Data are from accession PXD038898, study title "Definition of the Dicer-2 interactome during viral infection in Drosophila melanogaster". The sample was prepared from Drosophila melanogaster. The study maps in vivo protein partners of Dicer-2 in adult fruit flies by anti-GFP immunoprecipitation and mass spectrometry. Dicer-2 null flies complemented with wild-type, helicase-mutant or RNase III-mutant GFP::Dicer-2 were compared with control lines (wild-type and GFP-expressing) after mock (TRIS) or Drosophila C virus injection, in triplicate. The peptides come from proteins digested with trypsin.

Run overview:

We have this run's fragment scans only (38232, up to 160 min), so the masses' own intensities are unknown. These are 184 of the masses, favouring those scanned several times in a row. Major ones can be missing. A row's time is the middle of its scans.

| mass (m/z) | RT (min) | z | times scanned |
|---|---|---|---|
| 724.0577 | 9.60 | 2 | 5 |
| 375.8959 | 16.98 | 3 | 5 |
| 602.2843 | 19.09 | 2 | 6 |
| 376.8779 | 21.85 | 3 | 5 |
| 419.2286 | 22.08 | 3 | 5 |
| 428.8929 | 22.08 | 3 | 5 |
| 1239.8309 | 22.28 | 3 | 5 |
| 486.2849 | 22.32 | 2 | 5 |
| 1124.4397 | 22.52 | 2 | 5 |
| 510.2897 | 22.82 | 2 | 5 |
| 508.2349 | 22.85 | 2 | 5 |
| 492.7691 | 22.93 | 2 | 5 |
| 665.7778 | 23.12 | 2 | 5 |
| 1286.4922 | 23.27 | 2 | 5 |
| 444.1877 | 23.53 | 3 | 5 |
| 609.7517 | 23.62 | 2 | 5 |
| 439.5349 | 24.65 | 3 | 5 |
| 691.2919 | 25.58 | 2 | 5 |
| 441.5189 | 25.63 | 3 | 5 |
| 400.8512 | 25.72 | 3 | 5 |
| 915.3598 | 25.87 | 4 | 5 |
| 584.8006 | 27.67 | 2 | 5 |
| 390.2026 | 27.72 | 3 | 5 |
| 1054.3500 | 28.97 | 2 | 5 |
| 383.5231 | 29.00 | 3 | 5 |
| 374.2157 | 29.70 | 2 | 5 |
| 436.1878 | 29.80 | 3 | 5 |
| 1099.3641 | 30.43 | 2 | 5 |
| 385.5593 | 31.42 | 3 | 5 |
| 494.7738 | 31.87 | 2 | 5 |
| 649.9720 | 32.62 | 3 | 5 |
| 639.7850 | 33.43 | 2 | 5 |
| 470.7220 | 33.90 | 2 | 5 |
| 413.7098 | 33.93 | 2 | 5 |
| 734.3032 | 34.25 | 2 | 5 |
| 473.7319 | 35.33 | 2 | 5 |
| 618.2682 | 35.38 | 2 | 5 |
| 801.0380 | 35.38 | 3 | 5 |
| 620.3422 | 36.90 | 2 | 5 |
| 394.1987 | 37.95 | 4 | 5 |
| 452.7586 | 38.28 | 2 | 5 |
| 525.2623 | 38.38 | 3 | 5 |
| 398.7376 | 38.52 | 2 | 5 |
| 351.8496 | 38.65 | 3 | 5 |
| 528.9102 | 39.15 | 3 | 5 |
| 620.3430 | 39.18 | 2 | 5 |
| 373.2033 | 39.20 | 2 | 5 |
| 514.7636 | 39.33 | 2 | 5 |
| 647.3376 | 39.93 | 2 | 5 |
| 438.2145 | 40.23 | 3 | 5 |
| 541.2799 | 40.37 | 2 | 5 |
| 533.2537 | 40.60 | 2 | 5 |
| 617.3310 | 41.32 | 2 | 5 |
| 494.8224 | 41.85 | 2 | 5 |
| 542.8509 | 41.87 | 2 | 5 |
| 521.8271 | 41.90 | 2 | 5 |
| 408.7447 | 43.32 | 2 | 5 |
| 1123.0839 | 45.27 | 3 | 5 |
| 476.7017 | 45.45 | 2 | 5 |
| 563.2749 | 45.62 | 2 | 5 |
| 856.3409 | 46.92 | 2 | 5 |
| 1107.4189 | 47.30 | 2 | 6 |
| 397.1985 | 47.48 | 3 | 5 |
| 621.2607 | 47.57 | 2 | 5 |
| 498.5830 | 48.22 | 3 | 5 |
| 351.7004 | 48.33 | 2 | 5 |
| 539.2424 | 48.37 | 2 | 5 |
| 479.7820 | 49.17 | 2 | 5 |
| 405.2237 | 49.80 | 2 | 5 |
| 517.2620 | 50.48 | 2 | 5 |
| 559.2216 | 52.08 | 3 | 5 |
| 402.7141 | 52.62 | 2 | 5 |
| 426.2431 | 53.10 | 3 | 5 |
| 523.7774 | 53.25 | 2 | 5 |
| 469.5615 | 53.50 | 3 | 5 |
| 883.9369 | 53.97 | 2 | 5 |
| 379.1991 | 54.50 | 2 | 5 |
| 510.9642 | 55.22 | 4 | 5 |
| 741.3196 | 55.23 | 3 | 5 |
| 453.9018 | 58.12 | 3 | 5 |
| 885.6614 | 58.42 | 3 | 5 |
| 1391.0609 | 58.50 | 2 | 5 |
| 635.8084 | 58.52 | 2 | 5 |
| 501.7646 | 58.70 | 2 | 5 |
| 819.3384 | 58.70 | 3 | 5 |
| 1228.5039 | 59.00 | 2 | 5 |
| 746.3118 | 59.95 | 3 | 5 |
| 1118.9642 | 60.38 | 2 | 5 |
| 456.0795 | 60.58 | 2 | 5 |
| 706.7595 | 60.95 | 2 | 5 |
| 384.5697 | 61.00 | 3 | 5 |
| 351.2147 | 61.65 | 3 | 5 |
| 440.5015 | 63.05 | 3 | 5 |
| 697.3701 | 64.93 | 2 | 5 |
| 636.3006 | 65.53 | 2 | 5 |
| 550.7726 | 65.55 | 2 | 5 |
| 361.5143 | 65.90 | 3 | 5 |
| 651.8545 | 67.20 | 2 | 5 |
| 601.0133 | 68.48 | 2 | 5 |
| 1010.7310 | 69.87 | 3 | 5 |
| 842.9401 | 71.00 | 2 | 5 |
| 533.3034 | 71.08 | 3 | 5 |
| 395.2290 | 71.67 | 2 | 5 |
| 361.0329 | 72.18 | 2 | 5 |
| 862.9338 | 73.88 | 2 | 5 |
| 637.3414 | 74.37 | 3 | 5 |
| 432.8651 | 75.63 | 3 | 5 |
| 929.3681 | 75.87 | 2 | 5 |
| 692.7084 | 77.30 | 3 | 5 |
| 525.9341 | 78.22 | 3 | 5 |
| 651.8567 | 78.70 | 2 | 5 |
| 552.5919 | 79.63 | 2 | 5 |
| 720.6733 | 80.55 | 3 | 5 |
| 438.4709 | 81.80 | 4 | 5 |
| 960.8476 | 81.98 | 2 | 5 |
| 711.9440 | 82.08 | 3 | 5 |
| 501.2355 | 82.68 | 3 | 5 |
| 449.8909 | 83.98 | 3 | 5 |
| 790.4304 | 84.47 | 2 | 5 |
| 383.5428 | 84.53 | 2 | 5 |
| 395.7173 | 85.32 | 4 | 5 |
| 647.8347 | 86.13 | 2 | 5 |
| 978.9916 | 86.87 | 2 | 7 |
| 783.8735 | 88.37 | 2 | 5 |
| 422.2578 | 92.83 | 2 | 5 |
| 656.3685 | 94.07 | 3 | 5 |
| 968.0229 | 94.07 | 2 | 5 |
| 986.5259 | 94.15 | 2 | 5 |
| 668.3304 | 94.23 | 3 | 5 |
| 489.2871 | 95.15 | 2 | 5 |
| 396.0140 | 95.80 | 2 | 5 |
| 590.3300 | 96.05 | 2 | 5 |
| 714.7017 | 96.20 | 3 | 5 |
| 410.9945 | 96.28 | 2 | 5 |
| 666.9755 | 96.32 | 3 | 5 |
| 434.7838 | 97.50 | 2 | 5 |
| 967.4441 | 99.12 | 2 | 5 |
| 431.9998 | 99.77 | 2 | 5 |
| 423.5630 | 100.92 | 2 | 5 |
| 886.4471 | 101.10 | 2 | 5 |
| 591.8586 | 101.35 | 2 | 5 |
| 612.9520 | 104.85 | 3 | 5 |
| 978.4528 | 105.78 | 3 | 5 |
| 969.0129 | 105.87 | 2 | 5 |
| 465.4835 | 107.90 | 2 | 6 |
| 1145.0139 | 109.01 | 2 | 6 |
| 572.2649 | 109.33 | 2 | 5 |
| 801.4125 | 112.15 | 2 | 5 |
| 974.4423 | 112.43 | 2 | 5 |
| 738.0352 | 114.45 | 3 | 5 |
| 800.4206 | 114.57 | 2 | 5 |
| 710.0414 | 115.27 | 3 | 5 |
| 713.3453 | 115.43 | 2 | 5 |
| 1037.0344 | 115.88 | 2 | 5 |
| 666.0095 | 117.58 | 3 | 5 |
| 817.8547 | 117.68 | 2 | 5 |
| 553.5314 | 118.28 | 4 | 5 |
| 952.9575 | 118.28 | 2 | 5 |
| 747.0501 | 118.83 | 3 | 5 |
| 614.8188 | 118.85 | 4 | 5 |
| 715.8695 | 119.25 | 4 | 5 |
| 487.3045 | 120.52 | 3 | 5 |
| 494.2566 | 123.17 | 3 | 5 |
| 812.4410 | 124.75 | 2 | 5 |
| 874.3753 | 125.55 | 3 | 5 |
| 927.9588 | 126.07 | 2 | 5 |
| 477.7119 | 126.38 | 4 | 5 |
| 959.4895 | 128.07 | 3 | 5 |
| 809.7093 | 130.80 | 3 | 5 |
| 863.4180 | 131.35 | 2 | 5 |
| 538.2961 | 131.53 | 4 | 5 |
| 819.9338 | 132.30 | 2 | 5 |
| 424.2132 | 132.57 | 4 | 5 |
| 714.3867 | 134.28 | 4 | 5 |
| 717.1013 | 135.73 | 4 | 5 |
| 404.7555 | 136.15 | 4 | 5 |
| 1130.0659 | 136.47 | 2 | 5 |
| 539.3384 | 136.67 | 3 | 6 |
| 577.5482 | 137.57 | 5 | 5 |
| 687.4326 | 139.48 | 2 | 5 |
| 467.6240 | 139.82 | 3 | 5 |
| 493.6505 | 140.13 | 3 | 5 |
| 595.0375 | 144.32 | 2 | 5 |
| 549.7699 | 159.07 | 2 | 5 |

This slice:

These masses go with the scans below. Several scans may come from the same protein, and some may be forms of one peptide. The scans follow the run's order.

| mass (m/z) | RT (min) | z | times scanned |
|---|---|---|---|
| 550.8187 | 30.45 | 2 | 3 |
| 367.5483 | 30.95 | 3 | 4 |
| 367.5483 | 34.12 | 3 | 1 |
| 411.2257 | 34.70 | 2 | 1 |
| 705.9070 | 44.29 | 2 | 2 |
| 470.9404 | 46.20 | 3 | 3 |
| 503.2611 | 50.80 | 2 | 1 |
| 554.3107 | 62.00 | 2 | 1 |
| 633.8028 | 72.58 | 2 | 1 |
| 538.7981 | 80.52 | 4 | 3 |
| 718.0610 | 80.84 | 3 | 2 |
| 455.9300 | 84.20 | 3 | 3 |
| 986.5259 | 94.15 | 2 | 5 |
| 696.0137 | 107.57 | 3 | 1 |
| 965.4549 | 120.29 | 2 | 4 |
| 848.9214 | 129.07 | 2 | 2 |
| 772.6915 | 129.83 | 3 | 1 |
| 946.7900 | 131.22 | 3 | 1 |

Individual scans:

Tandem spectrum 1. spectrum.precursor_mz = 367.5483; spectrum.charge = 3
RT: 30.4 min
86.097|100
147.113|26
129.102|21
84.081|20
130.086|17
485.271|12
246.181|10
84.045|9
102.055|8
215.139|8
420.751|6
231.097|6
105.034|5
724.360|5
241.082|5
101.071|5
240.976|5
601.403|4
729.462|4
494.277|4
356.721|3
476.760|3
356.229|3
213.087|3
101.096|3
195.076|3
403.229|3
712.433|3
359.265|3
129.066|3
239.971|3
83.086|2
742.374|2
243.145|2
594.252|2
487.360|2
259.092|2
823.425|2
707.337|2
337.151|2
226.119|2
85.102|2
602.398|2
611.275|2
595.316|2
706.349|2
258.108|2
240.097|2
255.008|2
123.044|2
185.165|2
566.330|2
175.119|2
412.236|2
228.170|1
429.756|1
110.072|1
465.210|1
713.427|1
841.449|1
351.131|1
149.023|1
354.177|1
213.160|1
Identified fragments: 86.10 = immonium L/I; 147.11 = y1; 129.10 = y1-H2O; 84.08 = immonium K-NH3; 130.09 = y1-NH3; 485.27 = y8-H2O++; 246.18 = y2; 84.05 = immonium E-H2O; 102.06 = immonium E; 215.14 = a2; 420.75 = y7-H2O++; 231.10 = internal EE-CO; 724.36 = b6-H2O; 241.08 = internal EE-H2O; 101.07 = immonium Q; 601.40 = y5; 729.46 = y6; 494.28 = y8++; 356.72 = y6-NH3++; 356.23 = internal NKI; 712.43 = y6-NH3; 359.27 = y3; 742.37 = b6; 243.15 = internal NK; 487.36 = y4; 259.09 = internal EE; 258.11 = internal EQ; 240.10 = internal EQ-H2O; 185.17 = internal IV-CO; 228.17 = y2-H2O; 429.76 = y7++; 213.16 = internal IV
Match: IEEQNKIVK
Conf.: near certain
Source protein: Adaptor protein complex AP-3 small chain sigma3 (or, Q9W1E8)

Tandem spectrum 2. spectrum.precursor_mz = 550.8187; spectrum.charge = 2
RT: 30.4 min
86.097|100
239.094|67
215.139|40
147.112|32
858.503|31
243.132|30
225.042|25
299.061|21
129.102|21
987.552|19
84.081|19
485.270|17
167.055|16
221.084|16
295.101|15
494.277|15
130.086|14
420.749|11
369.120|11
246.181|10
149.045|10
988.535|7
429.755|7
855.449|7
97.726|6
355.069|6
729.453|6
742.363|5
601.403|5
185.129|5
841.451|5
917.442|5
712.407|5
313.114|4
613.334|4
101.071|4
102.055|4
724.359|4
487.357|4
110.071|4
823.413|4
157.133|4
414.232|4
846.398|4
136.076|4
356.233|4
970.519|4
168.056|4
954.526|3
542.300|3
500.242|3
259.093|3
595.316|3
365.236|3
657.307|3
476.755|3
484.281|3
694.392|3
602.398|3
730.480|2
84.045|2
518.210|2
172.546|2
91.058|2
Same neutral mass as scan 1, at another charge and at about the same time. The peaks in common include scan 1's b6, y1, y2, y4, y5, y6, y7++ and y8++.
Identified fragments: 86.10 = immonium L/I; 215.14 = a2; 147.11 = y1; 858.50 = y7; 243.13 = b2; 129.10 = y1-H2O; 987.55 = y8; 84.08 = immonium K-NH3; 485.27 = y8-H2O++; 494.28 = y8++; 130.09 = y1-NH3; 420.75 = y7-H2O++; 246.18 = y2; 429.76 = y7++; 855.45 = b7; 729.45 = y6; 742.36 = b6; 601.40 = y5; 101.07 = immonium Q; 102.06 = immonium E; 724.36 = b6-H2O; 487.36 = y4; 970.52 = y8-NH3; 954.53 = b8; 542.30 = parent-NH3++; 500.24 = b4; 259.09 = internal EE; 365.24 = y6++; 84.05 = immonium E-H2O
Match: IEEQNKIVK
Conf.: near certain
Source protein: Adaptor protein complex AP-3 small chain sigma3 (or, Q9W1E8)

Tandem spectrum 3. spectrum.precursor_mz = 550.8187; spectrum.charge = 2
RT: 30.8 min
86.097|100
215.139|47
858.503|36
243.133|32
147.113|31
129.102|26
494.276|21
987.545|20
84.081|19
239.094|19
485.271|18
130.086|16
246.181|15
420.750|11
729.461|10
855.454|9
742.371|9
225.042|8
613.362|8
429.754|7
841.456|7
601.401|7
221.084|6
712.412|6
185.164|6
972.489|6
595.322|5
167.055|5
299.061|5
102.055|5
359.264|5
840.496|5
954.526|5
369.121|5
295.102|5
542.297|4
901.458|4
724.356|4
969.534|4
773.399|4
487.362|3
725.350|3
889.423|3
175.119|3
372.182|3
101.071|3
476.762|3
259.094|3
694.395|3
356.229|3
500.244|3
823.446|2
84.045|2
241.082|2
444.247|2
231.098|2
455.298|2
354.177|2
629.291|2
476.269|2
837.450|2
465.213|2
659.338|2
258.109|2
The same precursor as scan 2 and at about the same time. The peaks in common include that scan's y2, y4, y5, y6, y7, y7++, y8 and y8++.
Identified fragments: 86.10 = immonium L/I; 215.14 = a2; 858.50 = y7; 243.13 = b2; 147.11 = y1; 129.10 = y1-H2O; 494.28 = y8++; 987.55 = y8; 84.08 = immonium K-NH3; 485.27 = y8-H2O++; 130.09 = y1-NH3; 246.18 = y2; 420.75 = y7-H2O++; 729.46 = y6; 855.45 = b7; 742.37 = b6; 429.75 = y7++; 601.40 = y5; 102.06 = immonium E; 359.26 = y3; 840.50 = y7-H2O; 954.53 = b8; 542.30 = parent-NH3++; 724.36 = b6-H2O; 969.53 = y8-H2O; 487.36 = y4; 725.35 = b6-NH3; 372.18 = b3; 101.07 = immonium Q; 259.09 = internal EE; 356.23 = internal NKI; 500.24 = internal EQNK; 84.05 = immonium E-H2O; 241.08 = internal EE-H2O; 231.10 = internal EE-CO; 455.30 = internal NKIV; 837.45 = b7-H2O; 258.11 = internal EQ
Match: IEEQNKIVK
Conf.: near certain
Source protein: Adaptor protein complex AP-3 small chain sigma3 (or, Q9W1E8)

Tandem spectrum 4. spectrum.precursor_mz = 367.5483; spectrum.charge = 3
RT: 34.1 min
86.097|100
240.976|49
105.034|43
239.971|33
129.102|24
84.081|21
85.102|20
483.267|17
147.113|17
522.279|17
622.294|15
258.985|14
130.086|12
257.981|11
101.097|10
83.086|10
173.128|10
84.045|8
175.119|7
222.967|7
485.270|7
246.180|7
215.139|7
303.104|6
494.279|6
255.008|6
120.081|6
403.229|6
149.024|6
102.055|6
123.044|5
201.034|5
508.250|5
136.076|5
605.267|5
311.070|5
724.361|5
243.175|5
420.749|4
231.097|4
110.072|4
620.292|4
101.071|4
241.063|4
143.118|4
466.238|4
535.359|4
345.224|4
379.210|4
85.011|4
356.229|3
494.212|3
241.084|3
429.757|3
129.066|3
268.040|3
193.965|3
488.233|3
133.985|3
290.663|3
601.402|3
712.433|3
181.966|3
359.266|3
The same precursor as scan 1, but 4 min later. The peaks in common include scan 1's y1, y2, y3, y5, y7++ and y8++.
Identified fragments: 86.10 = immonium L/I; 129.10 = y1-H2O; 84.08 = immonium K-NH3; 147.11 = y1; 130.09 = y1-NH3; 84.05 = immonium E-H2O; 485.27 = y8-H2O++; 246.18 = y2; 215.14 = a2; 494.28 = y8++; 102.06 = immonium E; 724.36 = b6-H2O; 420.75 = y7-H2O++; 101.07 = immonium Q; 356.23 = internal NKI; 429.76 = y7++; 601.40 = y5; 712.43 = y6-NH3; 359.27 = y3
Match: IEEQNKIVK
Conf.: near certain
Source protein: Adaptor protein complex AP-3 small chain sigma3 (or, Q9W1E8)

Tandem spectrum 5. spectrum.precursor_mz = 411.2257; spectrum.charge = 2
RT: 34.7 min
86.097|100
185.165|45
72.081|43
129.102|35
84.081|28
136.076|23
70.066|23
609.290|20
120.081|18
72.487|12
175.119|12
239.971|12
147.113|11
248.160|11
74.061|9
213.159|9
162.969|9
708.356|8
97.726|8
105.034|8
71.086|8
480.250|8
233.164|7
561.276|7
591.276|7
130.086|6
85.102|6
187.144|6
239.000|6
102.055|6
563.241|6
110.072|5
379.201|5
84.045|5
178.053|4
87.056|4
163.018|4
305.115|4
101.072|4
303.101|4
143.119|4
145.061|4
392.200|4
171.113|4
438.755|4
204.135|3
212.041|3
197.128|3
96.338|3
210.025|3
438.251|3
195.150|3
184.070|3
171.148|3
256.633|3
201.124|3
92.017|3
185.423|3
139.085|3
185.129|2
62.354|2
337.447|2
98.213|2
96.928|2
Identified fragments: 86.10 = immonium L/I; 185.17 = a2; 72.08 = immonium V; 129.10 = y1-H2O; 84.08 = immonium K-NH3; 609.29 = y5; 147.11 = y1; 248.16 = y2; 74.06 = immonium T; 213.16 = b2; 708.36 = y6; 480.25 = y4; 591.28 = y5-H2O; 130.09 = y1-NH3; 102.06 = immonium E; 379.20 = y3; 84.05 = immonium E-H2O; 195.15 = b2-H2O
Match: LVETMTK
Conf.: near certain
Source protein: General transcription factor IIF subunit 1 (TfIIFalpha, Q05913)

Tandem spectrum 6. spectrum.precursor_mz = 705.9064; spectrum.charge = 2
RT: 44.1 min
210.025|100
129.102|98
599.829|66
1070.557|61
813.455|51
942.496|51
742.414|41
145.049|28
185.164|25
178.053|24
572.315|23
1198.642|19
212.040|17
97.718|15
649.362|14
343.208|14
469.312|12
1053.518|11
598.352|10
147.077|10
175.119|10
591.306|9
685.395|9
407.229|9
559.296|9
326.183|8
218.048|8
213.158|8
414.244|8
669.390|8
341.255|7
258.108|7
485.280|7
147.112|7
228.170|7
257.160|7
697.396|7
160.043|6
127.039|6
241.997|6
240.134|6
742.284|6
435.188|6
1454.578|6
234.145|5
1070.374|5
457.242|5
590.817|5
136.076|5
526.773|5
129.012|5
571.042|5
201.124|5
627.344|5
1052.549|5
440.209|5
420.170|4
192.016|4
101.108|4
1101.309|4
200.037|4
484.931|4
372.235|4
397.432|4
Identified fragments: 599.83 = y12++; 1070.56 = y11; 813.46 = y9; 942.50 = y10; 742.41 = y8; 185.16 = a2; 572.32 = y6; 1198.64 = y12; 649.36 = y13++; 343.21 = y3; 469.31 = b4; 1053.52 = y11-NH3; 598.35 = b5; 175.12 = y1; 591.31 = y12-NH3++; 685.40 = y7; 407.23 = y9++; 326.18 = y3-NH3; 213.16 = b2; 414.24 = y4; 669.39 = b6; 341.26 = b3; 258.11 = internal QE; 485.28 = y5; 228.17 = internal VK; 257.16 = internal KQ; 697.40 = parent-NH3++; 240.13 = internal AAP; 457.24 = internal KQEA; 590.82 = y12-H2O++; 526.77 = y11-H2O++; 201.12 = internal IS; 1052.55 = y11-H2O; 101.11 = immonium K
Match: IVKQEAGISAAPAR
Conf.: near certain
Source protein: Adaptor protein complex AP-3 small chain sigma3 (or, Q9W1E8)

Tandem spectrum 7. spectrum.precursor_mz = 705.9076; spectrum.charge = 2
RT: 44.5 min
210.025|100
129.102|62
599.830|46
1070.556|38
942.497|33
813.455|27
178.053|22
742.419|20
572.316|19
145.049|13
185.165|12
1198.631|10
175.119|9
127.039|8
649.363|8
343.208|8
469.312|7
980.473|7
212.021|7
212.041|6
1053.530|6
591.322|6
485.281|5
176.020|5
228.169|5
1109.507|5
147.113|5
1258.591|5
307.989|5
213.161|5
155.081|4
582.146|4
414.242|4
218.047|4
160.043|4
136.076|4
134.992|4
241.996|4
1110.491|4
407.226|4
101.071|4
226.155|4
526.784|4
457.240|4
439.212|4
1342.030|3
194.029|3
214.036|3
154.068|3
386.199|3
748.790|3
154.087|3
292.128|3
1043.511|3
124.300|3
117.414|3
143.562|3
Same precursor as scan 6 and at about the same time. Shared peaks include scan 6's y5, y6, y8, y9, y10, y11, y12++ and y13++.
Identified fragments: 599.83 = y12++; 1070.56 = y11; 942.50 = y10; 813.46 = y9; 742.42 = y8; 572.32 = y6; 185.17 = a2; 175.12 = y1; 649.36 = y13++; 343.21 = y3; 469.31 = b4; 1053.53 = y11-NH3; 485.28 = y5; 228.17 = internal VK; 213.16 = b2; 414.24 = y4; 101.07 = immonium Q; 457.24 = internal KQEA; 386.20 = internal KQE
Match: IVKQEAGISAAPAR
Conf.: near certain
Source protein: Adaptor protein complex AP-3 small chain sigma3 (or, Q9W1E8)

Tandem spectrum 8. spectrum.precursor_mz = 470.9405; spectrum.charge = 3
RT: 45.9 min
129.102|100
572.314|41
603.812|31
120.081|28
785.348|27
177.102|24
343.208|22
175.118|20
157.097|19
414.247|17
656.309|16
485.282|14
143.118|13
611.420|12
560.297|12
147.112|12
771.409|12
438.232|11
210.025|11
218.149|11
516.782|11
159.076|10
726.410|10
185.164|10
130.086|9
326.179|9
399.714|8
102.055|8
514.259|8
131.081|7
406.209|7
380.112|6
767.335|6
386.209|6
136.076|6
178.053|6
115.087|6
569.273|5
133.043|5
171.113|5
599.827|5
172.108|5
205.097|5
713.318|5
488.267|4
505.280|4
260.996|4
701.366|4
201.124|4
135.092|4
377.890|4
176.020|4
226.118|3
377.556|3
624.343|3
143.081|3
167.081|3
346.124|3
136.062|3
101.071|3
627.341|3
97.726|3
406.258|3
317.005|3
The same neutral mass as scan 7, at another charge. Recurring here: that scan's y1, y3, y4, y5, y6 and y12++.
Identified fragments: 572.31 = y6; 343.21 = y3; 175.12 = y1; 414.25 = y4; 485.28 = y5; 726.41 = b7; 185.16 = a2; 326.18 = y3-NH3; 102.06 = immonium E; 599.83 = y12++; 172.11 = y3++; 101.07 = immonium Q
Match: IVKQEAGISAAPAR
Conf.: near certain
Source protein: Adaptor protein complex AP-3 small chain sigma3 (or, Q9W1E8)

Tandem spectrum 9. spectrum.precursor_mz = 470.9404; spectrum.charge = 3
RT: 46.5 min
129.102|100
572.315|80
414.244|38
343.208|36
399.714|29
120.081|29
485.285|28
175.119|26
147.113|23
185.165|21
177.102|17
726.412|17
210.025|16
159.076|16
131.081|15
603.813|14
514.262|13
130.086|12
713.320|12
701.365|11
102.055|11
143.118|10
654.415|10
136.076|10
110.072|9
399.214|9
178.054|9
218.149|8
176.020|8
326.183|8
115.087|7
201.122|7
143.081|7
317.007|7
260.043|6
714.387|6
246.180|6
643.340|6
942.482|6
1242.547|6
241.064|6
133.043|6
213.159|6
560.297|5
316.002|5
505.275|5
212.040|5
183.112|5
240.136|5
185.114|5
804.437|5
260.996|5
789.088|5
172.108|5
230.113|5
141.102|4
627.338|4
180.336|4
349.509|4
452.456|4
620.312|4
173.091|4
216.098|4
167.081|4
Same precursor as scan 8. The peaks in common include scan 8's b7, y1, y3, y3++, y4, y5 and y6.
Identified fragments: 572.32 = y6; 414.24 = y4; 343.21 = y3; 485.29 = y5; 175.12 = y1; 185.17 = a2; 726.41 = b7; 102.06 = immonium E; 326.18 = y3-NH3; 213.16 = b2; 172.11 = y3++; 230.11 = internal SAA
Match: IVKQEAGISAAPAR
Conf.: near certain
Source protein: Adaptor protein complex AP-3 small chain sigma3 (or, Q9W1E8)

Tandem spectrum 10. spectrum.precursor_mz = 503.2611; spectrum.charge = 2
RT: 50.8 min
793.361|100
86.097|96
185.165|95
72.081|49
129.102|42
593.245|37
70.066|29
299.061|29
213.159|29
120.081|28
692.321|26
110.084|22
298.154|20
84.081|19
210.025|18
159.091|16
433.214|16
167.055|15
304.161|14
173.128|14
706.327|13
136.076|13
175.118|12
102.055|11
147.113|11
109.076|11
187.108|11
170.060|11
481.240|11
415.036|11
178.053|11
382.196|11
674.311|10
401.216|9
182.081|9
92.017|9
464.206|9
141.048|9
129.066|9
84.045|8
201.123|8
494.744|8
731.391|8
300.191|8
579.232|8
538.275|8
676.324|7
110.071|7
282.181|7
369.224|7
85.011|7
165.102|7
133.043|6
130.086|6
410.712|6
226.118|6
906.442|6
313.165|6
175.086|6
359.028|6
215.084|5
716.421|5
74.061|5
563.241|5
Identified fragments: 793.36 = y7; 86.10 = immonium L/I; 185.17 = a2; 72.08 = immonium V; 593.25 = y5; 213.16 = b2; 433.21 = y4; 173.13 = internal IS-CO; 706.33 = y6; 175.12 = y1; 201.12 = internal IS; 494.74 = parent-NH3++; 300.19 = b3; 282.18 = b3-H2O; 133.04 = immonium C(cam); 906.44 = y8
Match: VISLC(+57.02)GSNR
Conf.: near certain
Source protein: GH10507p (Acp, Q9VKS9)

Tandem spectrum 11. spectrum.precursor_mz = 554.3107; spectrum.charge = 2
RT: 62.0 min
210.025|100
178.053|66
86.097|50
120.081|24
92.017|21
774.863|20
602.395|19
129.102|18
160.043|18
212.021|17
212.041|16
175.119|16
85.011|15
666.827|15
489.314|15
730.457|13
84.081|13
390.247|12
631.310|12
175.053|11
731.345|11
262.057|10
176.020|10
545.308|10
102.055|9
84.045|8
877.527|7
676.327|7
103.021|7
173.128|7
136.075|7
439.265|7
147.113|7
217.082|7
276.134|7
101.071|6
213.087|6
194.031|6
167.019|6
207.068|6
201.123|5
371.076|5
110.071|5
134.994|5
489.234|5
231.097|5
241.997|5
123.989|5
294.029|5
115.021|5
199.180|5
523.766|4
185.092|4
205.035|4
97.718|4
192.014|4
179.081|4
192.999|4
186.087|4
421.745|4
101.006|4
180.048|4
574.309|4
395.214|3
Identified fragments: 86.10 = immonium L/I; 120.08 = immonium F; 602.40 = y5; 175.12 = y1; 489.31 = y4; 730.46 = y6; 84.08 = immonium K-NH3; 390.25 = y3; 545.31 = parent-H2O++; 102.06 = a1; 84.05 = immonium E-H2O; 877.53 = y7; 439.27 = y7++; 101.07 = immonium Q; 213.09 = b2-H2O; 231.10 = b2
Match: ETFQLVSKR
Conf.: near certain
Source protein: Adaptor protein complex AP-3 small chain sigma3 (or, Q9W1E8)

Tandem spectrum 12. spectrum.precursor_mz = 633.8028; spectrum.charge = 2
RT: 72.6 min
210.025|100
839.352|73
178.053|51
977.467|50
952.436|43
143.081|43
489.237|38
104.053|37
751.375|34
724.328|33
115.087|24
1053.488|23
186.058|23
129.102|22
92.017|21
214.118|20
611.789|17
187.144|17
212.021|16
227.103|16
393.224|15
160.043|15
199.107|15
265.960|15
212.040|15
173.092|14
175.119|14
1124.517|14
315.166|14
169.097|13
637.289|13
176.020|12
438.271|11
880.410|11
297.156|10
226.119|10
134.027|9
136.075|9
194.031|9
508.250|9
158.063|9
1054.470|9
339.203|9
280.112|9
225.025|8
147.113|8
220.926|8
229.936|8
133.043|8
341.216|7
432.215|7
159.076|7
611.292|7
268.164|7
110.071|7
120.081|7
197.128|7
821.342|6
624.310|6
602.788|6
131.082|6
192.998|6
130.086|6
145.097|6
Identified fragments: 839.35 = y7; 952.44 = y8; 143.08 = b2; 724.33 = y6; 115.09 = a2; 1053.49 = y9; 214.12 = b3; 393.22 = y3; 175.12 = y1; 1124.52 = y10; 315.17 = b4; 637.29 = y5; 297.16 = b4-H2O; 508.25 = y4; 120.08 = immonium F; 821.34 = y7-H2O
Match: AAATLDSEDFAR
Conf.: near certain
Source protein: Acyl-coenzyme A oxidase (Dmel\CG4586, Q9W3U0)

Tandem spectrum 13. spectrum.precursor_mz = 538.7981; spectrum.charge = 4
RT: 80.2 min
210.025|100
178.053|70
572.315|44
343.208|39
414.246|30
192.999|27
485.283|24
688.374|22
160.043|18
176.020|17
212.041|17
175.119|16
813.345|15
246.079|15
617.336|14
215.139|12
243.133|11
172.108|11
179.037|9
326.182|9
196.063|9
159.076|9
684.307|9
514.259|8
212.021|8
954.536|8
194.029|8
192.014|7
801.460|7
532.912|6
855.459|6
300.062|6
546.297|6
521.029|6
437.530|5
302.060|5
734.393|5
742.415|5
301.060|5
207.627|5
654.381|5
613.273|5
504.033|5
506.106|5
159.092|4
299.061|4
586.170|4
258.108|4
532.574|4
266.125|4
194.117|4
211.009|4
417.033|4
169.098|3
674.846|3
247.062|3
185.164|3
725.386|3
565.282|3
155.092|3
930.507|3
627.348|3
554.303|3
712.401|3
Compared with scan 7, the neutral mass is about 741.36 Da heavier. Recurring here: scan 7's y1, y3, y4, y5, y6 and y8.
Identified fragments: 572.32 = y6; 343.21 = y3; 414.25 = y4; 485.28 = y5; 175.12 = y1; 215.14 = a2; 243.13 = b2; 172.11 = y3++; 326.18 = y3-NH3; 855.46 = b7; 734.39 = b13++; 742.42 = y8; 207.63 = y4++; 258.11 = internal EAG; 554.30 = y6-H2O
Match: IEEQNKIVKQEAGISAAPAR
Conf.: near certain
Source protein: Adaptor protein complex AP-3 small chain sigma3 (or, Q9W1E8)

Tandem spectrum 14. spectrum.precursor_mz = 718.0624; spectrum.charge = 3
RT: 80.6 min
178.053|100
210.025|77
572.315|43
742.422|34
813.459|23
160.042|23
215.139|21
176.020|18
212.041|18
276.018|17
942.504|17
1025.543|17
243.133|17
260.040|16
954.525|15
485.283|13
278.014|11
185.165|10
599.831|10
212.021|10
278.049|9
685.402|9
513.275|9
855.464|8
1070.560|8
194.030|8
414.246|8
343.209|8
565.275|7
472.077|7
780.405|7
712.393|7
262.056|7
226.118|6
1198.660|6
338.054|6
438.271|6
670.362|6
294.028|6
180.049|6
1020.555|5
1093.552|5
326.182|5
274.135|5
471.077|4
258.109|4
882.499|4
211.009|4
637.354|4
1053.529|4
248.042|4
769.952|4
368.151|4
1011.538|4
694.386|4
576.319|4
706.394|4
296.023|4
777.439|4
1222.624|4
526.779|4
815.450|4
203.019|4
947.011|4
The same neutral mass as scan 13, at another charge and at about the same time. The peaks in common include scan 13's b2, b7, y3, y4, y5, y6 and y8.
Identified fragments: 572.32 = y6; 742.42 = y8; 813.46 = y9; 215.14 = a2; 942.50 = y10; 243.13 = b2; 954.53 = b8; 485.28 = y5; 599.83 = y12++; 685.40 = y7; 855.46 = b7; 1070.56 = y11; 414.25 = y4; 343.21 = y3; 712.39 = parent-NH3+++; 1198.66 = y12; 670.36 = b11++; 326.18 = y3-NH3; 258.11 = internal EAG; 882.50 = y17-NH3++; 637.35 = y18+++; 1053.53 = y11-NH3; 769.95 = y15++; 1011.54 = y19-NH3++; 526.78 = y11-H2O++; 947.01 = y18-NH3++
Match: IEEQNKIVKQEAGISAAPAR
Conf.: near certain
Source protein: Adaptor protein complex AP-3 small chain sigma3 (or, Q9W1E8)

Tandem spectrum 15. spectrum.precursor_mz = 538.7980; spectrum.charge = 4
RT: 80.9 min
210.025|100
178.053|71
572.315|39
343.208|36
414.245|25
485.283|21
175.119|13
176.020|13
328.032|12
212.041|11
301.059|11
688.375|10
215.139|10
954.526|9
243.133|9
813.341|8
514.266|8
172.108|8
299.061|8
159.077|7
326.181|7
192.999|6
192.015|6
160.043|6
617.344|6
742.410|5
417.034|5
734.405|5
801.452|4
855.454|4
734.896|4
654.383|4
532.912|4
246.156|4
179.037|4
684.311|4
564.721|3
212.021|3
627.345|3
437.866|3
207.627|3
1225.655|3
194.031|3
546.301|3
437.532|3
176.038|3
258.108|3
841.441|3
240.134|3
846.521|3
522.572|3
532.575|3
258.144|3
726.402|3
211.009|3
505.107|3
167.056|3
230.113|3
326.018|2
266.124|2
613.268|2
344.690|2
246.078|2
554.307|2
Same precursor as scan 13. The peaks in common include that scan's b7, y1, y3, y3++, y4, y4++, y5 and y6.
Identified fragments: 572.32 = y6; 343.21 = y3; 414.25 = y4; 485.28 = y5; 175.12 = y1; 215.14 = a2; 954.53 = b8; 243.13 = b2; 172.11 = y3++; 326.18 = y3-NH3; 855.45 = b7; 246.16 = y2; 207.63 = y4++; 258.11 = internal EAG; 240.13 = internal AAP; 258.14 = internal GIS; 230.11 = internal SAA; 554.31 = y6-H2O
Match: IEEQNKIVKQEAGISAAPAR
Conf.: near certain
Source protein: Adaptor protein complex AP-3 small chain sigma3 (or, Q9W1E8)

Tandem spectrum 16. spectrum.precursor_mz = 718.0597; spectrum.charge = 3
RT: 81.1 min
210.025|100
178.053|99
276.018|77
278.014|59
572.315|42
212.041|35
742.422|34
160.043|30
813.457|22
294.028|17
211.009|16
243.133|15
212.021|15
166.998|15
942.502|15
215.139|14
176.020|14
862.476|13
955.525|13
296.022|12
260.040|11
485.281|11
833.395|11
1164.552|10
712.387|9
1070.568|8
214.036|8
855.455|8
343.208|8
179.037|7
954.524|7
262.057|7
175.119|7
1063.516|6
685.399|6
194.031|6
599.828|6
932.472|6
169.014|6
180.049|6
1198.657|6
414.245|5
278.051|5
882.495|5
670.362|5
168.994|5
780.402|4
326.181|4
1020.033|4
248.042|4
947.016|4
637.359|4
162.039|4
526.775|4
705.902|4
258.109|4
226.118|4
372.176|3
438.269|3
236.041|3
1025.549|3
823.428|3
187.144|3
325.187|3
The same neutral mass as scan 15, in a different charge state and at about the same time. Shared peaks include that scan's b2, b7, b8, y1, y3, y4, y5 and y6.
Identified fragments: 572.32 = y6; 742.42 = y8; 813.46 = y9; 243.13 = b2; 942.50 = y10; 215.14 = a2; 955.53 = y18++; 485.28 = y5; 712.39 = parent-NH3+++; 1070.57 = y11; 855.46 = b7; 343.21 = y3; 954.52 = b8; 175.12 = y1; 685.40 = y7; 599.83 = y12++; 1198.66 = y12; 414.25 = y4; 882.50 = y17-NH3++; 670.36 = b11++; 326.18 = y3-NH3; 1020.03 = y19++; 947.02 = y18-NH3++; 526.78 = y11-H2O++; 705.90 = y14++; 258.11 = internal EAG; 372.18 = b3
Match: IEEQNKIVKQEAGISAAPAR
Conf.: near certain
Source protein: Adaptor protein complex AP-3 small chain sigma3 (or, Q9W1E8)

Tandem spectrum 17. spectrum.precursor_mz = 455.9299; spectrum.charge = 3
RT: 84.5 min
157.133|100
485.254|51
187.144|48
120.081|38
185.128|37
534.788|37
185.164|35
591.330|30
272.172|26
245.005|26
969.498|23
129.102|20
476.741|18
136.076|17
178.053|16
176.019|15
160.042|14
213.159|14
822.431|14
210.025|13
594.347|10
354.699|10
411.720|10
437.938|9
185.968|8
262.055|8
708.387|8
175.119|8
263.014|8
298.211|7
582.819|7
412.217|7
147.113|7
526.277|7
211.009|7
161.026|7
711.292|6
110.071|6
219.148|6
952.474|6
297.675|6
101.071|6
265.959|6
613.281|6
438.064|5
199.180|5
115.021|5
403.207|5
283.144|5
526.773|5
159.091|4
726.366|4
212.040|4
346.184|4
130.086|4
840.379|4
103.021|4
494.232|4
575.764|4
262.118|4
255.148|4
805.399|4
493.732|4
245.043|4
Identified fragments: 157.13 = a2; 485.25 = y8++; 120.08 = immonium F; 185.13 = b2; 534.79 = y9++; 185.16 = internal LV-CO; 591.33 = y10++; 272.17 = y2; 969.50 = y8; 476.74 = y8-NH3++; 213.16 = internal LV; 822.43 = y7; 594.35 = y5; 354.70 = y6++; 411.72 = y7++; 708.39 = y6; 175.12 = y1; 298.21 = b3; 582.82 = y10-NH3++; 526.28 = y9-NH3++; 110.07 = immonium H; 952.47 = y8-NH3; 297.68 = y5++; 403.21 = y7-NH3++; 346.18 = y6-NH3++; 262.12 = internal FN; 255.15 = y2-NH3; 805.40 = y7-NH3
Match: AILVFNNHGKPR
Conf.: near certain
Source protein: Adaptor protein complex AP-3 small chain sigma3 (or, Q9W1E8)

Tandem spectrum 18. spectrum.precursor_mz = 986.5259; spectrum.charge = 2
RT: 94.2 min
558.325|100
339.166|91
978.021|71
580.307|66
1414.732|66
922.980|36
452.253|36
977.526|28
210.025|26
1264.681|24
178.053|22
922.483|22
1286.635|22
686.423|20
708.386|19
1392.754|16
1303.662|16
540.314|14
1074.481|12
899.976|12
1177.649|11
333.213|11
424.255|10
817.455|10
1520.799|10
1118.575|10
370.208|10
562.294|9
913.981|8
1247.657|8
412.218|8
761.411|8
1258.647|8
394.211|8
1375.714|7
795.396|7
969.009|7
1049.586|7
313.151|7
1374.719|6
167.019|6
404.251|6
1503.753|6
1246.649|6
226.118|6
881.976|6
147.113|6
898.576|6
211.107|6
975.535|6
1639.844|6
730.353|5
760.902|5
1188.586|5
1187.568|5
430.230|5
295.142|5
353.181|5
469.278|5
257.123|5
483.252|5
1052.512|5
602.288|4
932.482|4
Identified fragments: none made
Match: no confident match

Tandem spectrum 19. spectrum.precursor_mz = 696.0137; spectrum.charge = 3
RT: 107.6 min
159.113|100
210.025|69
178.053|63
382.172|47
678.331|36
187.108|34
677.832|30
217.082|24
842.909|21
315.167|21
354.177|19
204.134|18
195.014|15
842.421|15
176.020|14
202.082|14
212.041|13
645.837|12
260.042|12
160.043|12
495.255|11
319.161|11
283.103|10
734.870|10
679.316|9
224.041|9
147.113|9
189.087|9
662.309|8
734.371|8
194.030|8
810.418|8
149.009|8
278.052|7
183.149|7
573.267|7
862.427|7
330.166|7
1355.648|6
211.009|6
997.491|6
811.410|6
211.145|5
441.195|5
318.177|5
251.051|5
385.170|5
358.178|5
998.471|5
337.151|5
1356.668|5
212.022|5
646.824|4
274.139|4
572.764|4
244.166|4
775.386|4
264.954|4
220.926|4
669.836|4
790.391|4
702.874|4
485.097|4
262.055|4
Identified fragments: none made
Match: unknown

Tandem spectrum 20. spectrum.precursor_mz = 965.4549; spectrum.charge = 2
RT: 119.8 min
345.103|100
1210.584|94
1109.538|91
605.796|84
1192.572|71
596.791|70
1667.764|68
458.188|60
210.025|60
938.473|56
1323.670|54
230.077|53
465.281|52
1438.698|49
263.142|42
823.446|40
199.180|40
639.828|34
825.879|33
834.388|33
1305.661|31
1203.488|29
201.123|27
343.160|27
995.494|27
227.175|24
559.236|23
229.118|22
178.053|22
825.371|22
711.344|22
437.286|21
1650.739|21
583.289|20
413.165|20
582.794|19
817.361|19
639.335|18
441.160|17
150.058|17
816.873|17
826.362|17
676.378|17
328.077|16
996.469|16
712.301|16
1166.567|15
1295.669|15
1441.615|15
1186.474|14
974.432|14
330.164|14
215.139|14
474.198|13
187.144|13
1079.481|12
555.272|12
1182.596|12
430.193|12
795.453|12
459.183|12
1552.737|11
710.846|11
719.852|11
Identified fragments: none made
Match: not identified

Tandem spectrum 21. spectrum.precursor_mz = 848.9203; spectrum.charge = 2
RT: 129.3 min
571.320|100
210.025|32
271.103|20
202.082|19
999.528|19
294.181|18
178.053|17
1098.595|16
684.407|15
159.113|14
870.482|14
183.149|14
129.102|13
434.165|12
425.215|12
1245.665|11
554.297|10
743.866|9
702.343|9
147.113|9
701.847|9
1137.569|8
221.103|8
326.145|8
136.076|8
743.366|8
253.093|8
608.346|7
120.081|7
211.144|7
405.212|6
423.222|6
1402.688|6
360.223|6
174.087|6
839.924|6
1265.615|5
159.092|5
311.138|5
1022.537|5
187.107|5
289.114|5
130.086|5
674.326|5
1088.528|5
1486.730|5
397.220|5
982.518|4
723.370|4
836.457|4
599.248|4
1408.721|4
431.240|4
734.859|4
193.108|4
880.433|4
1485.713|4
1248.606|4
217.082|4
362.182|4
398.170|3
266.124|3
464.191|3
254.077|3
Identified fragments: 571.32 = y5; 271.10 = b3-H2O; 202.08 = b2; 999.53 = y8; 1098.60 = y9; 684.41 = y6; 870.48 = y7; 183.15 = internal IP-CO; 129.10 = y1-H2O; 434.17 = b4-H2O; 425.22 = internal PNNV; 1245.67 = y10; 554.30 = y5-NH3; 147.11 = y1; 326.15 = internal PNN; 136.08 = immonium Y; 120.08 = immonium F; 211.14 = internal IP; 360.22 = y3; 174.09 = a2; 159.09 = immonium W; 311.14 = internal YF; 289.11 = b3; 130.09 = y1-NH3; 599.25 = b5; 1408.72 = y11; 398.17 = internal SYF
Match: NSSYFVEWIPNNVK
Conf.: near certain
Source protein: Tubulin beta-1 chain (betaTub56D, Q24560) (or a close relative)

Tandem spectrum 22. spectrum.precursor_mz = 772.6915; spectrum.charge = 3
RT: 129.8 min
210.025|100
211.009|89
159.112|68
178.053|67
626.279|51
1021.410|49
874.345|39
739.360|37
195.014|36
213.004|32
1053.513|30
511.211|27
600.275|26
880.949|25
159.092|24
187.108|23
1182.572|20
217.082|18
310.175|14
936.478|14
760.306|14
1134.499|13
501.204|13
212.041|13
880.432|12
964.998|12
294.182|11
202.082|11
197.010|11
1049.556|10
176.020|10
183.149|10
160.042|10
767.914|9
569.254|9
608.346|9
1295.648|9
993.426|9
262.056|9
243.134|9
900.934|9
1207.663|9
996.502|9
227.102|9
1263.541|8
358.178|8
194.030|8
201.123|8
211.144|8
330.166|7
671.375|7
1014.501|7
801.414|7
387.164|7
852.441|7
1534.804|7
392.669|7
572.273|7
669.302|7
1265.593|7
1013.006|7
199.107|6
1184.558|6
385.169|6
Identified fragments: 626.28 = y6; 1021.41 = b8; 874.35 = b7; 739.36 = y7; 1053.51 = y11; 511.21 = b8++; 600.28 = b5; 1182.57 = y12; 310.18 = y2; 760.31 = b6; 1134.50 = b9; 501.20 = b4; 202.08 = internal GGS; 569.25 = y5; 1295.65 = y13; 993.43 = a8; 996.50 = y10; 1263.54 = b10; 387.16 = b3; 852.44 = y8; 572.27 = a5
Match: RDDNVC(+57.02)NFLEGGSLIGGSDYK
Conf.: near certain
Source protein: Adaptor protein complex AP-3 small chain sigma3 (or, Q9W1E8)

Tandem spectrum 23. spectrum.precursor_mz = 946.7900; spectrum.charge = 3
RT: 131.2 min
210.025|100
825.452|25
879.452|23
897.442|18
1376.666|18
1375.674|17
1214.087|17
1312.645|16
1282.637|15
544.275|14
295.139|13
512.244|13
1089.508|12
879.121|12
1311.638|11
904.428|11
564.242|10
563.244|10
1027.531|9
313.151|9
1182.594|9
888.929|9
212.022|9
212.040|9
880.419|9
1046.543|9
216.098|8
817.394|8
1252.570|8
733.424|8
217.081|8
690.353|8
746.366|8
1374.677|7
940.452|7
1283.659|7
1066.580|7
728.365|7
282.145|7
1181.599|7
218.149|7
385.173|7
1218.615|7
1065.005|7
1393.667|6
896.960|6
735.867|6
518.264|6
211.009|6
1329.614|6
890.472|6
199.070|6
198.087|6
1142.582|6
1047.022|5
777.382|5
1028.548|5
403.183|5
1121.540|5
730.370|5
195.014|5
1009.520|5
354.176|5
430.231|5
Identified fragments: 1214.09 = y22++; 295.14 = b3-H2O; 1089.51 = y11; 904.43 = y9; 313.15 = b3; 216.10 = b2; 817.39 = y8; 1252.57 = y12; 218.15 = y2; 1065.01 = y19++; 199.07 = b2-NH3; 198.09 = b2-H2O; 1121.54 = y20++
Match: QSPVGQLFRPDN(+0.98)FVYGQSGAGNNWAK
Conf.: likely
Source protein: a variant or close relative of Tubulin beta-1 chain (betaTub56D, Q24560), if the peptide is right

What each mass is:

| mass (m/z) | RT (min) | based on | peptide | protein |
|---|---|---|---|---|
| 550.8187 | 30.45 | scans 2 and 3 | IEEQNKIVK | Adaptor protein complex AP-3 small chain sigma3 (Q9W1E8) |
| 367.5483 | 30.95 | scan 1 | IEEQNKIVK | Adaptor protein complex AP-3 small chain sigma3 (Q9W1E8) |
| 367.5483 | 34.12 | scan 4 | IEEQNKIVK | Adaptor protein complex AP-3 small chain sigma3 (Q9W1E8) |
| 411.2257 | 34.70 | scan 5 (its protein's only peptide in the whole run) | LVETMTK | TfIIFalpha (rests on one peptide) |
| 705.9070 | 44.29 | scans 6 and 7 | IVKQEAGISAAPAR | Adaptor protein complex AP-3 small chain sigma3 (Q9W1E8) |
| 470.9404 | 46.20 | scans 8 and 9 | IVKQEAGISAAPAR | Adaptor protein complex AP-3 small chain sigma3 (Q9W1E8) |
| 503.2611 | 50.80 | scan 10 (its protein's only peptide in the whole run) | VISLC(+57.02)GSNR | Acp (rests on one peptide) |
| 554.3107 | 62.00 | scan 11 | ETFQLVSKR | Adaptor protein complex AP-3 small chain sigma3 (Q9W1E8) |
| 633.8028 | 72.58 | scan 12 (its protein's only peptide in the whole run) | AAATLDSEDFAR | Acyl-coenzyme A oxidase (Q9W3U0) (rests on one peptide) |
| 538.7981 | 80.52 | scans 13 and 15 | IEEQNKIVKQEAGISAAPAR | Adaptor protein complex AP-3 small chain sigma3 (Q9W1E8) |
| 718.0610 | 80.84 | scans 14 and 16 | IEEQNKIVKQEAGISAAPAR | Adaptor protein complex AP-3 small chain sigma3 (Q9W1E8) |
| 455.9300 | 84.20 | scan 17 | AILVFNNHGKPR | Adaptor protein complex AP-3 small chain sigma3 (Q9W1E8) |
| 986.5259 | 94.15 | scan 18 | unknown | - |
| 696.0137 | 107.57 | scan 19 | unknown | - |
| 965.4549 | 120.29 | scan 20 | unknown | - |
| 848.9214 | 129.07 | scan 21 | NSSYFVEWIPNNVK | betaTub56D (or a close relative) |
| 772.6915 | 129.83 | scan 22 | RDDNVC(+57.02)NFLEGGSLIGGSDYK | Adaptor protein complex AP-3 small chain sigma3 (Q9W1E8) |
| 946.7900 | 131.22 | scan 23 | QSPVGQLFRPDN(+0.98)FVYGQSGAGNNWAK (uncertain) | a variant or close relative of betaTub56D, if the peptide is right |

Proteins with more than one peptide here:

- Scans 1, 2, 3, 4, 6, 7, 8, 9, 11, 13, 14, 15, 16, 17 and 22: 6 peptides of Adaptor protein complex AP-3 small chain sigma3 (or, Q9W1E8). These scans cover residues 4-15, 34-62 and 141-160 of its 191 residues.